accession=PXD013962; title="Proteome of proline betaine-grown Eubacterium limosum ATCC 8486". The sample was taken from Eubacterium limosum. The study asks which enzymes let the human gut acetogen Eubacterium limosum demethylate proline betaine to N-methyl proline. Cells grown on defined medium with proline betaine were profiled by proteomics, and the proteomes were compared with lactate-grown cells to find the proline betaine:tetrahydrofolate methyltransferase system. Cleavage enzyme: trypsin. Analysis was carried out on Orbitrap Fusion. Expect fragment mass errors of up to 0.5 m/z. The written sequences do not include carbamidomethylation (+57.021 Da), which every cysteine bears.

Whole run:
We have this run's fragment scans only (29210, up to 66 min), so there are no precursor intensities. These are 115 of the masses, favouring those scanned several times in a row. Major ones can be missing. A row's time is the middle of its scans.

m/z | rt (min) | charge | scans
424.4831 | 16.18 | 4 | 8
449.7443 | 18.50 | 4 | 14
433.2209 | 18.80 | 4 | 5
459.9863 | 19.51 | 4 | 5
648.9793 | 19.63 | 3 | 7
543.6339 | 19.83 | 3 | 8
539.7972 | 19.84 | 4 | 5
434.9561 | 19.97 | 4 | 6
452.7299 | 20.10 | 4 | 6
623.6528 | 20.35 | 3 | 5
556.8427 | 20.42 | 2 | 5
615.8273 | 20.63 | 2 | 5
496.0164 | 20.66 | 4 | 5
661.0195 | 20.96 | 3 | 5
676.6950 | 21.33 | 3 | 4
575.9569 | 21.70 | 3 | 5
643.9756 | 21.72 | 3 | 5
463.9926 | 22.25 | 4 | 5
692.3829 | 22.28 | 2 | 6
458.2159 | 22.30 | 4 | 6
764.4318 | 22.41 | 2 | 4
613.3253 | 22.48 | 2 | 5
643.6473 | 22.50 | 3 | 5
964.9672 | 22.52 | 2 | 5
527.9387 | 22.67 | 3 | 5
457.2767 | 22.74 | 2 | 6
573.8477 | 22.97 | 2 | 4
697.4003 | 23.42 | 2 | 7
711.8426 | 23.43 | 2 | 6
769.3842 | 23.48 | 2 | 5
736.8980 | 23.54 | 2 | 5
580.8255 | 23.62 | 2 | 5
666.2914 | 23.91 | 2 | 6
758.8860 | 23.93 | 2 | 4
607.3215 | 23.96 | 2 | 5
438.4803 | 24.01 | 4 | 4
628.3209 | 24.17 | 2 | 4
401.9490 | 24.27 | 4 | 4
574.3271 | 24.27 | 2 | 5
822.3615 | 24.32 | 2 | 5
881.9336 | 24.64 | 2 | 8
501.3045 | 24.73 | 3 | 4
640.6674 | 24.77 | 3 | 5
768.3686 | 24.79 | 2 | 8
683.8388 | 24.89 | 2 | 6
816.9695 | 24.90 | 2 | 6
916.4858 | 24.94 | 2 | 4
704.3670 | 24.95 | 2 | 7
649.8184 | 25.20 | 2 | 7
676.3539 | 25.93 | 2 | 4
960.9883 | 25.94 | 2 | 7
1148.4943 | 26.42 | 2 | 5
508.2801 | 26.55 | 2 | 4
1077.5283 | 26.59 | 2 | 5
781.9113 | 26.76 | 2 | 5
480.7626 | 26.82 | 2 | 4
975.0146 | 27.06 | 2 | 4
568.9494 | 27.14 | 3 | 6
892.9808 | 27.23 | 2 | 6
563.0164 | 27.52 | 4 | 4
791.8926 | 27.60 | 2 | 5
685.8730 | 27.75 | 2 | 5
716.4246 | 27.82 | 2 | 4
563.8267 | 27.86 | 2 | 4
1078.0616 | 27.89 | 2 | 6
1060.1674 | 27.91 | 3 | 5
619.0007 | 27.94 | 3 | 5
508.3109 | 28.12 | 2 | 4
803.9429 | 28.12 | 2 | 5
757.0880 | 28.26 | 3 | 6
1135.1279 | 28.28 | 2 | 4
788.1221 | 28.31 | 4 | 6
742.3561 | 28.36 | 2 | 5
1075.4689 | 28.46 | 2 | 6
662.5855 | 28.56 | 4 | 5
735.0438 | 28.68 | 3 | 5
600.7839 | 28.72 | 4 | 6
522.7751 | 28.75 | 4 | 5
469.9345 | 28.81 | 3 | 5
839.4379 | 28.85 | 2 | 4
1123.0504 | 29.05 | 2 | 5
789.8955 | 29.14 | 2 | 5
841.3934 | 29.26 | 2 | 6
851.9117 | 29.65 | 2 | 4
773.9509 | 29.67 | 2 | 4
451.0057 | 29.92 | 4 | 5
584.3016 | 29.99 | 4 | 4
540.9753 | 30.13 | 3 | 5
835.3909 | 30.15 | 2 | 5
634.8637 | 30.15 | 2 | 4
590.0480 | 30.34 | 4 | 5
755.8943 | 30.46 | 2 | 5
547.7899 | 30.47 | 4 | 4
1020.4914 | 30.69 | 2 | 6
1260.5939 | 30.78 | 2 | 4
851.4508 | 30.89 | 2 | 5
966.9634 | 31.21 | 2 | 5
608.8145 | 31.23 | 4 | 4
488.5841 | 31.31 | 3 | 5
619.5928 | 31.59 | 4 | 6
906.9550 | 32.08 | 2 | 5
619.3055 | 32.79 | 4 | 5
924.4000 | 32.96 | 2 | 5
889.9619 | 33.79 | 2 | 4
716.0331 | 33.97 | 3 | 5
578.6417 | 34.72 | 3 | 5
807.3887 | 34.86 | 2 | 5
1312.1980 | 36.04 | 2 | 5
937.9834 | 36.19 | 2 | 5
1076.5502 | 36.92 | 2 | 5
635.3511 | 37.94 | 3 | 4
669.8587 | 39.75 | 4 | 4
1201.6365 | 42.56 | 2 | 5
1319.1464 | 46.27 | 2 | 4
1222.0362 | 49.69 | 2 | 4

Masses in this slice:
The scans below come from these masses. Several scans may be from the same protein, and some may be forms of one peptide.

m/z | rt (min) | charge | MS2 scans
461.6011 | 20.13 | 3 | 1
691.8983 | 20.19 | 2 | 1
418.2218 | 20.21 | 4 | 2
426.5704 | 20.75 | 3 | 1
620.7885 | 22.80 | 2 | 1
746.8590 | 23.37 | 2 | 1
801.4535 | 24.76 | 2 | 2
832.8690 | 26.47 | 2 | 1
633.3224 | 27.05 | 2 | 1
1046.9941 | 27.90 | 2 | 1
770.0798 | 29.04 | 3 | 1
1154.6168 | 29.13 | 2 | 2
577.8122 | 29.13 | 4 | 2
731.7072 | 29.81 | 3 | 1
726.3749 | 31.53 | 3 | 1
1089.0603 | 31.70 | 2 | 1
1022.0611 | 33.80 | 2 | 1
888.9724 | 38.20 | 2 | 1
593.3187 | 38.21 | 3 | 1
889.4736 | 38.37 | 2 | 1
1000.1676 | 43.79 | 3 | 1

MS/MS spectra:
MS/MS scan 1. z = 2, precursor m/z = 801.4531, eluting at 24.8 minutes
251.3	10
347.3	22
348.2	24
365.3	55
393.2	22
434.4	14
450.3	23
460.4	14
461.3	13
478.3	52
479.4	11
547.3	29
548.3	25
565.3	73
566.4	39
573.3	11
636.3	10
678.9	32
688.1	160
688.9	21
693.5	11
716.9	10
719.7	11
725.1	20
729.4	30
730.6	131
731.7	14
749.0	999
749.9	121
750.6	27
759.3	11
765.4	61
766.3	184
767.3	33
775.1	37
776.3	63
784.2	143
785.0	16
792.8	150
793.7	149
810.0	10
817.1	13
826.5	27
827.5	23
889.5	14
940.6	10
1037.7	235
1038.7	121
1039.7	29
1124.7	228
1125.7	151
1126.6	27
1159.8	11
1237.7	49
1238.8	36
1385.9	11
Fragment matches: y7 729.4, y8 826.5, y10 1037.7, y11 1124.7, y12 1237.7, y13^2 688.1, b4 478.3, b5 565.3, b7 776.3, y13-H2O^2 678.9, b3-H2O 347.3, b3-NH3 348.2, b5-H2O 547.3, a4 450.3, prec-H2O^2 792.8, b4 iso1 479.4, y10 iso1 1038.7, y11 iso1 1125.7, y12 iso1 1238.8
Candidate sequences:
1. LNHLSPNPGVEIIAK (very strong)

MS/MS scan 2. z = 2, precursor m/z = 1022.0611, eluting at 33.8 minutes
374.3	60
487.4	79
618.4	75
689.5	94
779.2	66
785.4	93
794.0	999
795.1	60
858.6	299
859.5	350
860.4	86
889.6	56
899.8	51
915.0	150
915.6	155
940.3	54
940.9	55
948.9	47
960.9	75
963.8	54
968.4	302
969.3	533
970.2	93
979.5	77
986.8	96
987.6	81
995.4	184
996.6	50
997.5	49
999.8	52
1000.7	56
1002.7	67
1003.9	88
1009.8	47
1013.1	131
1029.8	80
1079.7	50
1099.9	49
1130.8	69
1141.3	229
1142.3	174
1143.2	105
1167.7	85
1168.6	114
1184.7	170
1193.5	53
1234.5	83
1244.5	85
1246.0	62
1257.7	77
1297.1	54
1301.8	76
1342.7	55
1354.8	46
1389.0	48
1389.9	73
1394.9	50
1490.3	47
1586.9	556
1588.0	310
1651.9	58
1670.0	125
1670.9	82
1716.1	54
Fragment matches: y4 374.3, y5 487.4, y6 618.4, y7 689.5, y9 859.5, y11 1029.8, y12 1130.8, y14 1301.8, y17 1586.9, y17^2 794.0, y18 1716.1, y18^2 858.6, y19^2 915.0, b12 1184.7, b14 1354.8, b17 1670.0, b12-NH3 1167.7, b17-H2O 1651.9, prec-H2O^2 1013.1, y9 iso1 860.4, y17 iso1 1588.0, b17 iso1 1670.9
Candidate sequences:
1. TIIEPTSGNTGIGLAMIGAVK (very strong)

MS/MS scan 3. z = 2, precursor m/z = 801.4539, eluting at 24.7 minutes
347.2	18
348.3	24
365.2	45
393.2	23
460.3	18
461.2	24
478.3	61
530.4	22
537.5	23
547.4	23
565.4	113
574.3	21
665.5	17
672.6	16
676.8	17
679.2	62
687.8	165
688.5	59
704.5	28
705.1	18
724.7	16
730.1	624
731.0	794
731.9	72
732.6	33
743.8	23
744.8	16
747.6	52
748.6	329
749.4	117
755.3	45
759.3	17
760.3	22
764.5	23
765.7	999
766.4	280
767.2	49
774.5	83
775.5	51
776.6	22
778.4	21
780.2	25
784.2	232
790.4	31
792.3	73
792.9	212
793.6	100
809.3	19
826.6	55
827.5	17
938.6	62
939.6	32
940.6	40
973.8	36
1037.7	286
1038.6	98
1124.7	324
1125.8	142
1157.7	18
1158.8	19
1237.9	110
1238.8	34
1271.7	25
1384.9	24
The same precursor as scan 1 and at about the same time. Shared peaks include scan 1's b4, b5, y8, y10, y11, y12 and y13^2.
Fragment matches: y6 672.6, y8 826.6, y9 940.6, y10 1037.7, y11 1124.7, y12 1237.9, y13^2 687.8, b3 365.2, b4 478.3, b5 565.4, b12 1271.7, b13 1384.9, b3-H2O 347.2, b3-NH3 348.3, b4-NH3 461.2, b5-H2O 547.4, a5 537.5, y8 iso1 827.5, y10 iso1 1038.6, y11 iso1 1125.8, y12 iso1 1238.8
Candidate sequences:
1. LNHLSPNPGVEIIAK (very strong)

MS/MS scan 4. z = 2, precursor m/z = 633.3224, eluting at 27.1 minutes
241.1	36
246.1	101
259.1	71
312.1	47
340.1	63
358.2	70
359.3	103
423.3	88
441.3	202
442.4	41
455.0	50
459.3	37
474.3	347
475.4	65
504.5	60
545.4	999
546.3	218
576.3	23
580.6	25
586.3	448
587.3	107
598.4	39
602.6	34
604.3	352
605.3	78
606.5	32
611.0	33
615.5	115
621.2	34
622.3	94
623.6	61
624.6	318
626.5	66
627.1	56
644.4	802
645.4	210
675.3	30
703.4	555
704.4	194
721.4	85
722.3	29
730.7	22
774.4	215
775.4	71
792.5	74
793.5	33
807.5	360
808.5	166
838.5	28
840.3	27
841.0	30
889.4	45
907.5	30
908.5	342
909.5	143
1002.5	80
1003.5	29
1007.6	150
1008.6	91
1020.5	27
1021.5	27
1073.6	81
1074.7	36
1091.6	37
Fragment matches: y2 246.1, y3 359.3, y4 474.3, y5 545.4, y6 644.4, y7 807.5, y8 908.5, y9 1007.6, y9^2 504.5, b2 259.1, b3 358.2, b4 459.3, b5 622.3, b6 721.4, b7 792.5, b8 907.5, b9 1020.5, b10 1091.6, y6-H2O 626.5, b2-H2O 241.1, b3-H2O 340.1, b4-H2O 441.3, b5-H2O 604.3, b6-H2O 703.4, b7-H2O 774.4, b8-H2O 889.4, b9-H2O 1002.5, b10-H2O 1073.6, prec-H2O^2 624.6, b4-H2O iso1 442.4, y4 iso1 475.4, y5 iso1 546.3, b5-H2O iso1 605.3, y6 iso1 645.4, b6-H2O iso1 704.4, b6 iso1 722.3, b7-H2O iso1 775.4, b7 iso1 793.5, y7 iso1 808.5, y8 iso1 909.5, b9-H2O iso1 1003.5, y9 iso1 1008.6, b10-H2O iso1 1074.7
Candidate sequences:
1. EEVTYVADLAR (very strong)

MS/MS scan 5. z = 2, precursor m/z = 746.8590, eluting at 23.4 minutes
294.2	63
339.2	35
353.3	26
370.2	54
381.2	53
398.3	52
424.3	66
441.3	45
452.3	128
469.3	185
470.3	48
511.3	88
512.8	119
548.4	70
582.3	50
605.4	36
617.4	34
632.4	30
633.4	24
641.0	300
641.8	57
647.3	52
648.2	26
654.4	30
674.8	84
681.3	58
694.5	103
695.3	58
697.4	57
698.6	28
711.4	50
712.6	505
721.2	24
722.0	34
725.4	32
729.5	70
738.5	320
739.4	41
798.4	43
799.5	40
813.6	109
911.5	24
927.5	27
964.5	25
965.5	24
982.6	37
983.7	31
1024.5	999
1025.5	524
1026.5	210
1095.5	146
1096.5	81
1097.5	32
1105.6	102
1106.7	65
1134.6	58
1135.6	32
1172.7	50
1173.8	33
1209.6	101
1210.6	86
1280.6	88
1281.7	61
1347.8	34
Fragment matches: y2 294.2, y4 511.3, y5 582.3, y6 711.4, y7 798.4, y8 927.5, y9 1024.5, y9^2 512.8, y10 1095.5, y11 1209.6, y11^2 605.4, y12 1280.6, y12^2 641.0, y13^2 697.4, b4 398.3, b5 469.3, b9 911.5, b10 982.6, b4-NH3 381.2, b5-NH3 452.3, b6-H2O 548.4, b10-H2O 964.5, a5 441.3, b5 iso1 470.3, y9 iso1 1025.5, y10 iso1 1096.5, y11 iso1 1210.6, y12 iso1 1281.7
Candidate sequences:
1. VLANAPESEAGCFK (very strong)

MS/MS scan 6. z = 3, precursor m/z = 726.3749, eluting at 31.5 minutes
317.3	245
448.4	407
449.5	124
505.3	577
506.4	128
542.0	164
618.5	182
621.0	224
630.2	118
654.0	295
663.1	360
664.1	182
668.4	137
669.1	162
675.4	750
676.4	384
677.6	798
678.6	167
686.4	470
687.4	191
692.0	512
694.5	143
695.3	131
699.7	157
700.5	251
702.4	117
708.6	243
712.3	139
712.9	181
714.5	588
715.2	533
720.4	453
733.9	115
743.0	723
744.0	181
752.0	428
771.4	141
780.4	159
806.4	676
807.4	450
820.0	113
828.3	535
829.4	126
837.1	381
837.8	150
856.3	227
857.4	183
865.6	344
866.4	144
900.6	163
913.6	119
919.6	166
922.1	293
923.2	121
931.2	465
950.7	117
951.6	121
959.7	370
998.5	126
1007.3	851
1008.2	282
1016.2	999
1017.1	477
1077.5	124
Fragment matches: y3 317.3, y4 448.4, y5 505.3, y6 618.5, y7 675.4, y8 806.4, y9 919.6, y11 1077.5, b13^2 630.2, b14^2 686.4, b15^2 752.0, b16^2 780.4, b17^2 837.1, b18^2 865.6, b19^2 931.2, b20^2 959.7, b21^2 1016.2, b11-H2O^2 542.0, b13-H2O^2 621.0, b19-H2O^2 922.1, b20-H2O^2 950.7, prec-H2O^3 720.4, y4 iso1 449.5, y5 iso1 506.4, y7 iso1 676.4, y8 iso1 807.4
Candidate sequences:
1. VTHMVSSLGTSGTIMGIGMGLK (strong)

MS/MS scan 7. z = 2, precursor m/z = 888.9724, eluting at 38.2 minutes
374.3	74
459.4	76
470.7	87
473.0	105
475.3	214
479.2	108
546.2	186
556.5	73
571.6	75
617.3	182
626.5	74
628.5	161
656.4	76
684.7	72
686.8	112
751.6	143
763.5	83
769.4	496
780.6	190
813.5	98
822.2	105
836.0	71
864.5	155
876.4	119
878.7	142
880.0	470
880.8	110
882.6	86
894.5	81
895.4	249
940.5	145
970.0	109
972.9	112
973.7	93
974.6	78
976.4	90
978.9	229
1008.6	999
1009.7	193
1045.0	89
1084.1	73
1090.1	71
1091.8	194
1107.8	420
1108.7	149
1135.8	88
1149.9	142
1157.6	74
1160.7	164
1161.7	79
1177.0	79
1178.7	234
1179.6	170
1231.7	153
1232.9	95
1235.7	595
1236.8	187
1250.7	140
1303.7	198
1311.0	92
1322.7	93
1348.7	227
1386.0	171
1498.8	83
Fragment matches: y3 374.3, y4 475.3, y5 546.2, y6 617.3, y7 780.6, y8 895.4, y9 1008.6, y10 1107.8, y11 1178.7, y12 1235.7, y13 1348.7, b8 769.4, b9 882.6, b11 1160.7, b12 1231.7, b9-H2O 864.5, b15-H2O 1498.8, prec-H2O^2 880.0, y9 iso1 1009.7, y10 iso1 1108.7, y11 iso1 1179.6, y12 iso1 1236.8
Candidate sequences:
1. LADELGAVLDYAATLNK (very strong)

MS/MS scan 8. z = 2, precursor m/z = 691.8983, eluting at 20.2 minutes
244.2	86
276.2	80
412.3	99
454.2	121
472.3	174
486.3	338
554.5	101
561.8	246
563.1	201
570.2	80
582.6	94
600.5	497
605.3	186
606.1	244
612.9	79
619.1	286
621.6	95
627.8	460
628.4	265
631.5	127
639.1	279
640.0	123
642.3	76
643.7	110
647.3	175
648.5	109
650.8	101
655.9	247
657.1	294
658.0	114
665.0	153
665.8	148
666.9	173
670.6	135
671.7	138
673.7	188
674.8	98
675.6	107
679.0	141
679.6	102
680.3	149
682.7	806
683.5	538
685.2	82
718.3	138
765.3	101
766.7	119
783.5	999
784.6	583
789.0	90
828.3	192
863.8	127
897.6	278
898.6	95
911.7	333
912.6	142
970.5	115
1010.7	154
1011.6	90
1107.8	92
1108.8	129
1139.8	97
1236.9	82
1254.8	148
Fragment matches: y2 276.2, y4 486.3, y7 783.5, y8 911.7, y9 1010.7, y10 1139.8, y11 1254.8, y11^2 627.8, b2 244.2, b4 472.3, b5 600.5, b8 897.6, b10 1107.8, b4-H2O 454.2, b6-H2O 679.6, b5-H2O or y5-NH3 582.6, b11^2 or y11-H2O^2 619.1, prec-H2O^2 682.7, y7 iso1 784.6, b8 iso1 898.6, y8 iso1 912.6, y9 iso1 1011.6
Candidate sequences:
1. KDEVKPSLPIEK (very strong)

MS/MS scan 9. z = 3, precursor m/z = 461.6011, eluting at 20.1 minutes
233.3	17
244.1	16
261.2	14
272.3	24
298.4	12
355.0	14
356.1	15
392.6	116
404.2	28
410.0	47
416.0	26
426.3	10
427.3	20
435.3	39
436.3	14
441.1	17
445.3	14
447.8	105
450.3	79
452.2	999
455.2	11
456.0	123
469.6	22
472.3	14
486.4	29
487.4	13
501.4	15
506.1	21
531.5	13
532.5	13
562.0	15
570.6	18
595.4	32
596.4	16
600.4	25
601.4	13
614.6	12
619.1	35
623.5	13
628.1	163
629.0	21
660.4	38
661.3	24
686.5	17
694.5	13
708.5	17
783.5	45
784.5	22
The same neutral mass as scan 8, in a different charge state and at about the same time. Shared peaks include scan 8's b5, y4, y7 and y11^2.
Fragment matches: y4 486.4, y7 783.5, y9^2 506.1, y11^2 628.1, b5 600.4, y7^2 or b7^2 392.6, prec-H2O^3 456.0
Candidate sequences:
1. KDEVKPSLPIEK (very strong)

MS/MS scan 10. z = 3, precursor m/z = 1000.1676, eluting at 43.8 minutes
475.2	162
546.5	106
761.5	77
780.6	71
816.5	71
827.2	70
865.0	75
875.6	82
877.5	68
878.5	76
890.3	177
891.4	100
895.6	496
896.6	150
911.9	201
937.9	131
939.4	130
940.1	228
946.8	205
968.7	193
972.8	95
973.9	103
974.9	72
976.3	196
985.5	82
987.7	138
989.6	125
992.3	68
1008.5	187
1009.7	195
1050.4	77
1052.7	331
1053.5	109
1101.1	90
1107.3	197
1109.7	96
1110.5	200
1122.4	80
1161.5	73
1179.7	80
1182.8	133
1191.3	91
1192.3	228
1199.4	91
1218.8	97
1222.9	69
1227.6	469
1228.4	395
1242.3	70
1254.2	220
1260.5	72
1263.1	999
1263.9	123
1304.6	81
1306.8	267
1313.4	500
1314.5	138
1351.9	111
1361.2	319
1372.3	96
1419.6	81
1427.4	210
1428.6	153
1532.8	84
Relative to scan 7, the neutral mass is about 1221.55 Da heavier. Shared peaks include that scan's y4, y5, y7, y8, y9 and y10.
Fragment matches: y4 475.2, y5 546.5, y7 780.6, y8 895.6, y9 1008.5, y10 1107.3, b13^2 761.5, b17^2 946.8, b19^2 1052.7, b20^2 1110.5, b22^2 1227.6, b24^2 1313.4, y8-H2O 877.5, y8-NH3 878.5, y11-NH3 1161.5, b20-H2O^2 1101.1, b21-H2O^2 1182.8, y8 iso1 896.6
Candidate sequences:
1. LEFTETETDRLADELGAVLDYAATLNK (strong)

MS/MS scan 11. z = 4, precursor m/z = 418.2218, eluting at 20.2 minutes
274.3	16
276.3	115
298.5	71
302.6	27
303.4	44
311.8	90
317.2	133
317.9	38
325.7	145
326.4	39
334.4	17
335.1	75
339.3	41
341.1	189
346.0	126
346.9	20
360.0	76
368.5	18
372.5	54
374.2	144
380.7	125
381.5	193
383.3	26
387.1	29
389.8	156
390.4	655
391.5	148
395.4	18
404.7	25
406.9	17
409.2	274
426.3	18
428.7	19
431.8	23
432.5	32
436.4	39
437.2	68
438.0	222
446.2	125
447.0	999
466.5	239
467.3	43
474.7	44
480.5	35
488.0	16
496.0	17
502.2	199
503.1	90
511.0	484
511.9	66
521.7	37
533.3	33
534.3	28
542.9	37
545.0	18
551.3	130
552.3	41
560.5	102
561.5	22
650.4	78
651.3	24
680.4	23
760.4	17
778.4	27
Fragment matches: y6 680.4, y7^2 390.4, y8^2 447.0, y9^2 511.0, y10^3 374.2, b3 339.3, b6 650.4, b6^2 325.7, b7 778.4, b7^2 389.8, b8^2 446.2, b7-H2O^2 380.7, b5^2 or y5^2 276.3, y9^3 or y6^2 341.1, y5 or b5 551.3, y10^2 or b10^2 560.5, b6 iso1 651.3
Candidate sequences:
1. SHNPDVQIVEAHPVK (very strong)

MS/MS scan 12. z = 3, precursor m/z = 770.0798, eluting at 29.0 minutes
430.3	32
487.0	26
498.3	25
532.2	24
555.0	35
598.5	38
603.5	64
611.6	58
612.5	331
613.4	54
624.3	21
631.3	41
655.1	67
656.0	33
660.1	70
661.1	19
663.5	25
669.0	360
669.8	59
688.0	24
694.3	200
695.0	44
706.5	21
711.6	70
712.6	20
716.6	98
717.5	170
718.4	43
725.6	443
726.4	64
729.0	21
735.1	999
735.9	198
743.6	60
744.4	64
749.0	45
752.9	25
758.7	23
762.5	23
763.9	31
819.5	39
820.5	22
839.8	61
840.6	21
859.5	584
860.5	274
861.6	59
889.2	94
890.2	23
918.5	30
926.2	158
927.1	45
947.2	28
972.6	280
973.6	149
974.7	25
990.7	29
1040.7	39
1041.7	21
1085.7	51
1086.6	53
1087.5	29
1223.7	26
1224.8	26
Fragment matches: y6 762.5, y7 859.5, y8 972.6, y9 1085.7, y15^2 889.2, y18^2 1040.7, y18^3 694.3, b5 532.2, b6 631.3, b10 1086.6, b11 1223.7, b11^2 612.5, b12^2 669.0, b13^2 725.6, b13-H2O^2 716.6, y7 iso1 860.5, y8 iso1 973.6, b10 iso1 1087.5
Candidate sequences:
1. LDTSDVKPTEHILPVQNVFR (very strong)

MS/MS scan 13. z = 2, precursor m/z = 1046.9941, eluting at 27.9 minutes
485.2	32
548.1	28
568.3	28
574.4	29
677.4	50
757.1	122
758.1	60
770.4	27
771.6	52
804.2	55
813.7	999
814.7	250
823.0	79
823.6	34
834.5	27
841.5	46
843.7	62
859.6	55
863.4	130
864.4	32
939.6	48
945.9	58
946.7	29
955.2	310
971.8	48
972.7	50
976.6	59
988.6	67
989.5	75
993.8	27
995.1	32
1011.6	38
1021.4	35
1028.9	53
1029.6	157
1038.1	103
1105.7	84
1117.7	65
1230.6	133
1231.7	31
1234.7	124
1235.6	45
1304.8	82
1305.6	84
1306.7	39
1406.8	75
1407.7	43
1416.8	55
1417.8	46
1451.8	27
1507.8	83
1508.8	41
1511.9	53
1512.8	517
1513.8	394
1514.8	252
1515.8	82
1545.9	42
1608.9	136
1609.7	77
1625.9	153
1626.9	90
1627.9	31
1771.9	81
Fragment matches: y6 677.4, y7 863.4, y8 976.6, y9 1105.7, y10 1234.7, y11 1305.6, y12 1406.8, y13 1507.8, y14 1608.9, y15 1771.9, y16^2 955.2, b4 485.2, b8 859.6, b9 988.6, b10 1117.7, b11 1230.6, b12 1416.8, b13 1545.9, b5-H2O 568.3, b7-H2O 770.4, b8-H2O 841.5, prec-H2O^2 1038.1, y7 iso1 864.4, b11 iso1 1231.7, y10 iso1 1235.6, y11 iso1 1306.7, y12 iso1 1407.7, b12 iso1 1417.8, y13 iso1 1508.8, y14 iso1 1609.7
Candidate sequences:
1. LAHYTTTAEEIWEQTDGK (very strong)

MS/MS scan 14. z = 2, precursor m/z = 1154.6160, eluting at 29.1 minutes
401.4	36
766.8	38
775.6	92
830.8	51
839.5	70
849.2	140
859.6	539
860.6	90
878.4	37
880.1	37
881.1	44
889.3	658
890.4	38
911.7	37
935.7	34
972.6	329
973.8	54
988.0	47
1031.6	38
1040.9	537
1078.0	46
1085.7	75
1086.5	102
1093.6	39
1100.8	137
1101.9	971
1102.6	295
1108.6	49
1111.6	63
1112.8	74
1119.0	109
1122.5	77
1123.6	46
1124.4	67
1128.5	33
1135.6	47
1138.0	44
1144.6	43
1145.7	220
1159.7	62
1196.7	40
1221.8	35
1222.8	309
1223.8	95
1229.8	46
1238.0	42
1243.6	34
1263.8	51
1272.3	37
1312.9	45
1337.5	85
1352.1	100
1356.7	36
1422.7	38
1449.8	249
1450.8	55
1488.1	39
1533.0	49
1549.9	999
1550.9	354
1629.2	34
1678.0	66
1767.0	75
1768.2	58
The same neutral mass as scan 12, in a different charge state and at about the same time. Recurring here: that scan's b10, y7, y8, y9, y15^2 and y18^2.
Fragment matches: y7 859.6, y8 972.6, y9 1085.7, y10 1222.8, y13 1549.9, y13^2 775.6, y14 1678.0, y15^2 889.3, y18^2 1040.9, b10 1086.5, b13 1449.8, y13-NH3 1533.0, y15-H2O^2 880.1, b8-NH3 839.5, prec-H2O^2 1145.7, y7 iso1 860.6, y8 iso1 973.8, y10 iso1 1223.8, b13 iso1 1450.8, y13 iso1 1550.9
Candidate sequences:
1. LDTSDVKPTEHILPVQNVFR (strong)

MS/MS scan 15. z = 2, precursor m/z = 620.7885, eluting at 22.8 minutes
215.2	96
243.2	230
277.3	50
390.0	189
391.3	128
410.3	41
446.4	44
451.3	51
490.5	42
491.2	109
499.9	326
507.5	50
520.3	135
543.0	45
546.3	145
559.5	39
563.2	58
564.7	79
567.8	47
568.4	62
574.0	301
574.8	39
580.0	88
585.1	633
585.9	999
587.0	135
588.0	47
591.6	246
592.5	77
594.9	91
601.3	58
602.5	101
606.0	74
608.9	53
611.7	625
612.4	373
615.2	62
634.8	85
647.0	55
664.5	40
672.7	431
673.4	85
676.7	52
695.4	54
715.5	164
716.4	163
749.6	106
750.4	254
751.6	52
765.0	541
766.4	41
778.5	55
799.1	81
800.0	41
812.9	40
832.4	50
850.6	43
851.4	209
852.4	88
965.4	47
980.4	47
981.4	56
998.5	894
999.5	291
Fragment matches: y3 391.3, y4 520.3, y6 750.4, y7 851.4, y8 998.5, y8^2 499.9, b2 243.2, b4 491.2, b7 850.6, y8-H2O 980.4, y8-NH3 981.4, b7-H2O 832.4, a2 215.2, prec-H2O^2 611.7, y6 iso1 751.6, y7 iso1 852.4, y8 iso1 999.5
Candidate sequences:
1. LEFTETETDR (very strong)

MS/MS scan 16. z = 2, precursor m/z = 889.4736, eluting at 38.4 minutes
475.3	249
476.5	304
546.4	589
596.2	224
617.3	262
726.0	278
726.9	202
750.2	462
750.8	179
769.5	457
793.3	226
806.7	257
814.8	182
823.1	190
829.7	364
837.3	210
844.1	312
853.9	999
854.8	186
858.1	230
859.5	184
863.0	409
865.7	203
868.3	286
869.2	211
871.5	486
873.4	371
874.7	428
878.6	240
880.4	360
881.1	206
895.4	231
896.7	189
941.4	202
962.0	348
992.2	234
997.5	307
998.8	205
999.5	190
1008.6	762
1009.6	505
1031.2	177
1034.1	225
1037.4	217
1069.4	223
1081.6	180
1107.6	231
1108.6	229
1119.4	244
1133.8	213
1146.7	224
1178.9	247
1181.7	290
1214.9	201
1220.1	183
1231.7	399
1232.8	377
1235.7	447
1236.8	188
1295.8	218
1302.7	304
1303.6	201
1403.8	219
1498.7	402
Fragment matches: y4 475.3, y5 546.4, y6 617.3, y8 895.4, y9 1008.6, y10 1107.6, y12 1235.7, b8 769.5, b10 997.5, b12 1231.7, b13 1302.7, b14 1403.8, prec-H2O^2 880.4, y9 iso1 1009.6, b12 iso1 1232.8, y12 iso1 1236.8, b13 iso1 1303.6
Candidate sequences:
1. LADELGAVLDYAATLNK with an M+1 precursor (very strong)

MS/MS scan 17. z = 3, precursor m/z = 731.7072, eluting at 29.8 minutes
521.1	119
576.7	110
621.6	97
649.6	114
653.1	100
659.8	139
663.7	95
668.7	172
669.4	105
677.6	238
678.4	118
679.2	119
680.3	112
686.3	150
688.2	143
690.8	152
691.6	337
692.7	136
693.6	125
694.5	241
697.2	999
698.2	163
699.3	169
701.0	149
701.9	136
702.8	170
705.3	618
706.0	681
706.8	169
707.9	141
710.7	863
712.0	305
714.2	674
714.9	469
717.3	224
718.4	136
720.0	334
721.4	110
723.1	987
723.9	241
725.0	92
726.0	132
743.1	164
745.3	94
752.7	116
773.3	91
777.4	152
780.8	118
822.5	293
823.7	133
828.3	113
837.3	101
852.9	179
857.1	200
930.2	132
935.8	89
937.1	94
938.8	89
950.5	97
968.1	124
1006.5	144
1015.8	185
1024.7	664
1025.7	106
Against scan 6, the neutral mass is about 16.00 Da heavier. Moved by the same mass: scan 6's y5 to 521.1, y7 to 691.6, y8 to 822.5.
Fragment matches: y5 521.1, y7 691.6, y8 822.5, y7 iso1 692.7, y8 iso1 823.7
Candidate sequences:
1. VTHMVSSLGTSGTIMGIGM[Oxidation]GLK (moderate)
2. VTHMVSSLGTSGTIM[Oxidation]GIGMGLK (very weak)
Positional isomers that this scan does not fully resolve.

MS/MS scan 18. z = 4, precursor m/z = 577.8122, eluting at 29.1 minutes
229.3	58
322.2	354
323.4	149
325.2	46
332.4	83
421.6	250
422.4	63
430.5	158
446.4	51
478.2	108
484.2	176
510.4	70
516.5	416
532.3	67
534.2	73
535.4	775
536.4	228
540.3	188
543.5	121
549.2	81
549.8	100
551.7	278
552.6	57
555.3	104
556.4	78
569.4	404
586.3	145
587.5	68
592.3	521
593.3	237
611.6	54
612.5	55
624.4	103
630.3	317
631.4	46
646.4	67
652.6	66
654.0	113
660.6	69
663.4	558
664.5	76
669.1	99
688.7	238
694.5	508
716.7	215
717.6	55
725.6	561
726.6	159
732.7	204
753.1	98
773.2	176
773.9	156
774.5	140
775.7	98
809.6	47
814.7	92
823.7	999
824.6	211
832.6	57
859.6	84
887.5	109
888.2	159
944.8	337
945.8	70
Same neutral mass as scan 12, at another charge and at about the same time. Recurring here: scan 12's b5, b12^2, b13^2, y7 and y18^3.
Fragment matches: y2 322.2, y4 535.4, y5 663.4, y5^2 332.4, y7 859.6, y7^2 430.5, y18^3 694.5, y19^3 732.7, b2 229.3, b5 532.3, b12^2 669.1, b13^2 725.6, b13^3 484.2, b14^2 773.9, b14^3 516.5, b15^2 823.7, b16^2 887.5, b16^3 592.3, b17^2 944.8, b17^3 630.3, y5-NH3 646.4, b15-H2O^2 814.7, y4 iso1 536.4, y5 iso1 664.5
Candidate sequences:
1. LDTSDVKPTEHILPVQNVFR (very strong)

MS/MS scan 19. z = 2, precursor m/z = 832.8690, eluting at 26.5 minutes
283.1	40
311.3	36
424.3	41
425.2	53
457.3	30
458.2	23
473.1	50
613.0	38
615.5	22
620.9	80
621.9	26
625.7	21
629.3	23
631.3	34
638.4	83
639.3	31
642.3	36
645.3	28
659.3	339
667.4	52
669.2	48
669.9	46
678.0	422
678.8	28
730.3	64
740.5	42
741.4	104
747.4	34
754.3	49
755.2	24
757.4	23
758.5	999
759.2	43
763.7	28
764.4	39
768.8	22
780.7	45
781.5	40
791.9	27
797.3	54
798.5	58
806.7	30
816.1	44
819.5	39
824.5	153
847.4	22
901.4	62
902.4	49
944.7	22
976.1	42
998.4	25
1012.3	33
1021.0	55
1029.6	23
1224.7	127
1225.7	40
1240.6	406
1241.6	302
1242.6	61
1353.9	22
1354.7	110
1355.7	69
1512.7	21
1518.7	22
Fragment matches: y3 424.3, y5 667.4, y6 754.3, y7 901.4, y8 1029.6, y10 1240.6, y10^2 620.9, y11 1354.7, y11^2 678.0, b2 311.3, b3 425.2, b6 764.4, b8 998.4, b12 1518.7, b6-NH3 747.4, b10-NH3 1224.7, a2 283.1, y6 iso1 755.2, b10-NH3 iso1 1225.7, y11 iso1 1355.7
Candidate sequences:
1. YFNPNQFSNEYNK (very strong)

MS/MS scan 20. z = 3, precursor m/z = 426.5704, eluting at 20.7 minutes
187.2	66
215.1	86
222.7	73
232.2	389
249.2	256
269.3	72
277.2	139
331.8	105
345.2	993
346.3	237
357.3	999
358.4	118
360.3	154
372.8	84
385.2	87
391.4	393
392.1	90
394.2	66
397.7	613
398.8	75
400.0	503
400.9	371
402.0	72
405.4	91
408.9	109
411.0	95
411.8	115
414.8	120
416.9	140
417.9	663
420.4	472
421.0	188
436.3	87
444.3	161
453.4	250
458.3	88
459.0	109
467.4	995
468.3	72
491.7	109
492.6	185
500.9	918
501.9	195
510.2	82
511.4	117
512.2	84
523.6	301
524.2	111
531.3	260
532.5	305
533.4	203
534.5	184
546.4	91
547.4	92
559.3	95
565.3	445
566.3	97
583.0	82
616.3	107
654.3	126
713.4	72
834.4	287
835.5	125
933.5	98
Fragment matches: y2 232.2, y3 345.2, y4 444.3, y4^2 222.7, y5 559.3, y6 616.3, y7 713.4, y7^2 357.3, y11^2 532.5, y12^2 583.0, b2 215.1, b6 565.3, b8^2 360.3, b9 834.4, b9^2 417.9, b10 933.5, b10^2 467.4, b6-H2O 547.4, b9-H2O^2 408.9, b10-H2O^2 458.3, a2 187.2, b7^2 or y10^3 331.8, b6 iso1 566.3, b9 iso1 835.5
Candidate sequences:
1. LTAHAAPGDVIGR (very strong)

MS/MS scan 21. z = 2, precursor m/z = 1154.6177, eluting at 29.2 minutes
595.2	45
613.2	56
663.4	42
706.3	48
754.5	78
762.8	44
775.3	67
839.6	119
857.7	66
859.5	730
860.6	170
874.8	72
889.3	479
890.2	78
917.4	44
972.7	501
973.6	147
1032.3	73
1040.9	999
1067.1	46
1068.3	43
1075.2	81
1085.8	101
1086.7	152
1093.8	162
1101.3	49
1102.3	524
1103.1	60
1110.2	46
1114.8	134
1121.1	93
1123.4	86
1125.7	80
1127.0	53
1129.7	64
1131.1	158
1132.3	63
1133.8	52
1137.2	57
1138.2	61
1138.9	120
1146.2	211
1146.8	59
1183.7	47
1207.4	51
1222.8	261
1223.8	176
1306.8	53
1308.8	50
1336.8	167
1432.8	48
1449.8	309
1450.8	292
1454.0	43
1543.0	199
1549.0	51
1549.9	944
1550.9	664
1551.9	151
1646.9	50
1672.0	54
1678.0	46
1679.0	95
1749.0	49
The same neutral mass as scan 12, at another charge and at about the same time. Recurring here: scan 12's b10, y7, y8, y9, y15^2 and y18^2.
Fragment matches: y5 663.4, y7 859.5, y8 972.7, y9 1085.8, y10 1222.8, y13 1549.9, y14 1678.0, y15^2 889.3, y18^2 1040.9, b10 1086.7, b12 1336.8, b13 1449.8, b13-NH3 1432.8, a12 1308.8, y14^2 or b8-NH3 839.6, y7 iso1 860.6, y8 iso1 973.6, y10 iso1 1223.8, b13 iso1 1450.8, y13 iso1 1550.9
Candidate sequences:
1. LDTSDVKPTEHILPVQNVFR (very strong)

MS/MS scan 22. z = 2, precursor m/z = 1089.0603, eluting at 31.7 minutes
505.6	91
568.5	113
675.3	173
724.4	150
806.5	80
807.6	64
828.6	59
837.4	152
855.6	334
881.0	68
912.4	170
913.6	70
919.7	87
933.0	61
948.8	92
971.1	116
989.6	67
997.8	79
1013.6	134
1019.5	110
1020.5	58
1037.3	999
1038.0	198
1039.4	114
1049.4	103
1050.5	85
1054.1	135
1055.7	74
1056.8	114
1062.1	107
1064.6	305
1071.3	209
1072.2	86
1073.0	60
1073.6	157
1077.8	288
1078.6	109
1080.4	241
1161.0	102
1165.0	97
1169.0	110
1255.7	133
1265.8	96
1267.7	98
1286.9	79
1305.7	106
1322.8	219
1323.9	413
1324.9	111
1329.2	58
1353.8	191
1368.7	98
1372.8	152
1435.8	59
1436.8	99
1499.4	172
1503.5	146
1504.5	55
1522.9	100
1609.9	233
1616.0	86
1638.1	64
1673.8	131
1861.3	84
The same neutral mass as scan 6, at another charge and at about the same time. Shared peaks include that scan's y5, y7, y8, y9 and y11.
Fragment matches: y5 505.6, y7 675.3, y8 806.5, y9 919.7, y11 1077.8, y13 1265.8, y14 1322.8, y15 1435.8, y16 1522.9, y17 1609.9, b5 568.5, b8 855.6, b9 912.4, b10 1013.6, y14-NH3 1305.7, b7-H2O 724.4, b8-H2O 837.4, b14-H2O 1353.8, prec-H2O^2 1080.4
Candidate sequences:
1. VTHMVSSLGTSGTIMGIGMGLK (very strong)

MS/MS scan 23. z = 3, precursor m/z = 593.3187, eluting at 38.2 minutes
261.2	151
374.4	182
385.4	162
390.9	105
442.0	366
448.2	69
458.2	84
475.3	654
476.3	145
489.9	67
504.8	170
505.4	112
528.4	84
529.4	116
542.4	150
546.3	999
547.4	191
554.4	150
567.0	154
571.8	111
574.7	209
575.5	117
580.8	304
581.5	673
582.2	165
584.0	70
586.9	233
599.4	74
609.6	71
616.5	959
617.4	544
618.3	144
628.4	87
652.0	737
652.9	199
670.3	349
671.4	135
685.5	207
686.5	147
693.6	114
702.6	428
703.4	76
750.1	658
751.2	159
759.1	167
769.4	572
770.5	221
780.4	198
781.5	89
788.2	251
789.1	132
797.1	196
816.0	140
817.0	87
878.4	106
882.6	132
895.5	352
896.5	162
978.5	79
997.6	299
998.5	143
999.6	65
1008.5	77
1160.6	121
Fragment matches: y2 261.2, y3 374.4, y4 475.3, y5 546.3, y6 617.4, y7 780.4, y7^2 390.9, y8 895.5, y8^2 448.2, y9 1008.5, y9^2 504.8, y10^2 554.4, y15^2 797.1, b5 542.4, b7 670.3, b8 769.4, b8^2 385.4, b9 882.6, b9^2 442.0, b10 997.6, b11 1160.6, b11^2 580.8, b12^2 616.5, b13^2 652.0, b14^2 702.6, b15^2 759.1, b16^2 816.0, y4-NH3 458.2, y8-NH3 878.4, y12-H2O^2 609.6, b11-H2O^2 571.8, b14-H2O^2 693.6, b15-H2O^2 750.1, y4 iso1 476.3, y5 iso1 547.4, b7 iso1 671.4, b8 iso1 770.5, y7 iso1 781.5, y8 iso1 896.5, b10 iso1 998.5
Candidate sequences:
1. LADELGAVLDYAATLNK with an M+1 precursor (very strong)

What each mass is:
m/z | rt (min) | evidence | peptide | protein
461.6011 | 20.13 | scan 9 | KDEVKPSLPIEK | gatC
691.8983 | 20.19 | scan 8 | KDEVKPSLPIEK | gatC
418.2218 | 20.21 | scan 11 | SHNPDVQIVEAHPVK | O-acetylserine (thiol)-lyase (A0ABT5UR64)
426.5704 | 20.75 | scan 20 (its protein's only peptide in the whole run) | LTAHAAPGDVIGR | Uncharacterized protein (A0AAC9QSZ6) (rests on one peptide)
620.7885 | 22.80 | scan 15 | LEFTETETDR | gatC
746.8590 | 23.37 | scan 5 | VLANAPESEAGCFK | gatC
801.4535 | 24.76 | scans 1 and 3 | LNHLSPNPGVEIIAK | O-acetylserine (thiol)-lyase (A0ABT5UR64)
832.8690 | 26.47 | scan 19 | YFNPNQFSNEYNK | O-acetylserine (thiol)-lyase (A0ABT5UR64)
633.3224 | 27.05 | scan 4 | EEVTYVADLAR | gatC
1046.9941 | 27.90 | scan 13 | LAHYTTTAEEIWEQTDGK | O-acetylserine (thiol)-lyase (A0ABT5UR64)
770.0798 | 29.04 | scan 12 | LDTSDVKPTEHILPVQNVFR | gatC
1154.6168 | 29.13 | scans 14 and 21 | LDTSDVKPTEHILPVQNVFR | gatC
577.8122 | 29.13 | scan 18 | LDTSDVKPTEHILPVQNVFR | gatC
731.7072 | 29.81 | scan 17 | VTHMVSSLGTSGTIMGIGM[Oxidation]GLK (site uncertain) | O-acetylserine (thiol)-lyase (A0ABT5UR64)
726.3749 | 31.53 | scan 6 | VTHMVSSLGTSGTIMGIGMGLK | O-acetylserine (thiol)-lyase (A0ABT5UR64)
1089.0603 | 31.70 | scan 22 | VTHMVSSLGTSGTIMGIGMGLK | O-acetylserine (thiol)-lyase (A0ABT5UR64)
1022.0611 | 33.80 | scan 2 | TIIEPTSGNTGIGLAMIGAVK | O-acetylserine (thiol)-lyase (A0ABT5UR64)
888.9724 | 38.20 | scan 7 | LADELGAVLDYAATLNK | gatC
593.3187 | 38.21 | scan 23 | LADELGAVLDYAATLNK with an M+1 precursor | gatC
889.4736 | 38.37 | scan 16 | LADELGAVLDYAATLNK with an M+1 precursor | gatC
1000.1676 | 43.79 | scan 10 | LEFTETETDRLADELGAVLDYAATLNK | gatC

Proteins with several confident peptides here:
- Scans 1, 2, 3, 6, 11, 13, 17, 19 and 22: 6 peptides of O-acetylserine (thiol)-lyase (PTZ04_14345, A0ABT5UR64). These scans cover residues 20-34, 67-87 and 141-208 of its 300 residues.
- Scans 4, 5, 7, 8, 9, 10, 12, 14, 15, 16, 18, 21 and 23: 7 peptides of Aspartyl/glutamyl-tRNA(Asn/Gln) amidotransferase subunit C (gatC, A0A0U3G1G9). These scans cover residues 6-89 of its 95 residues.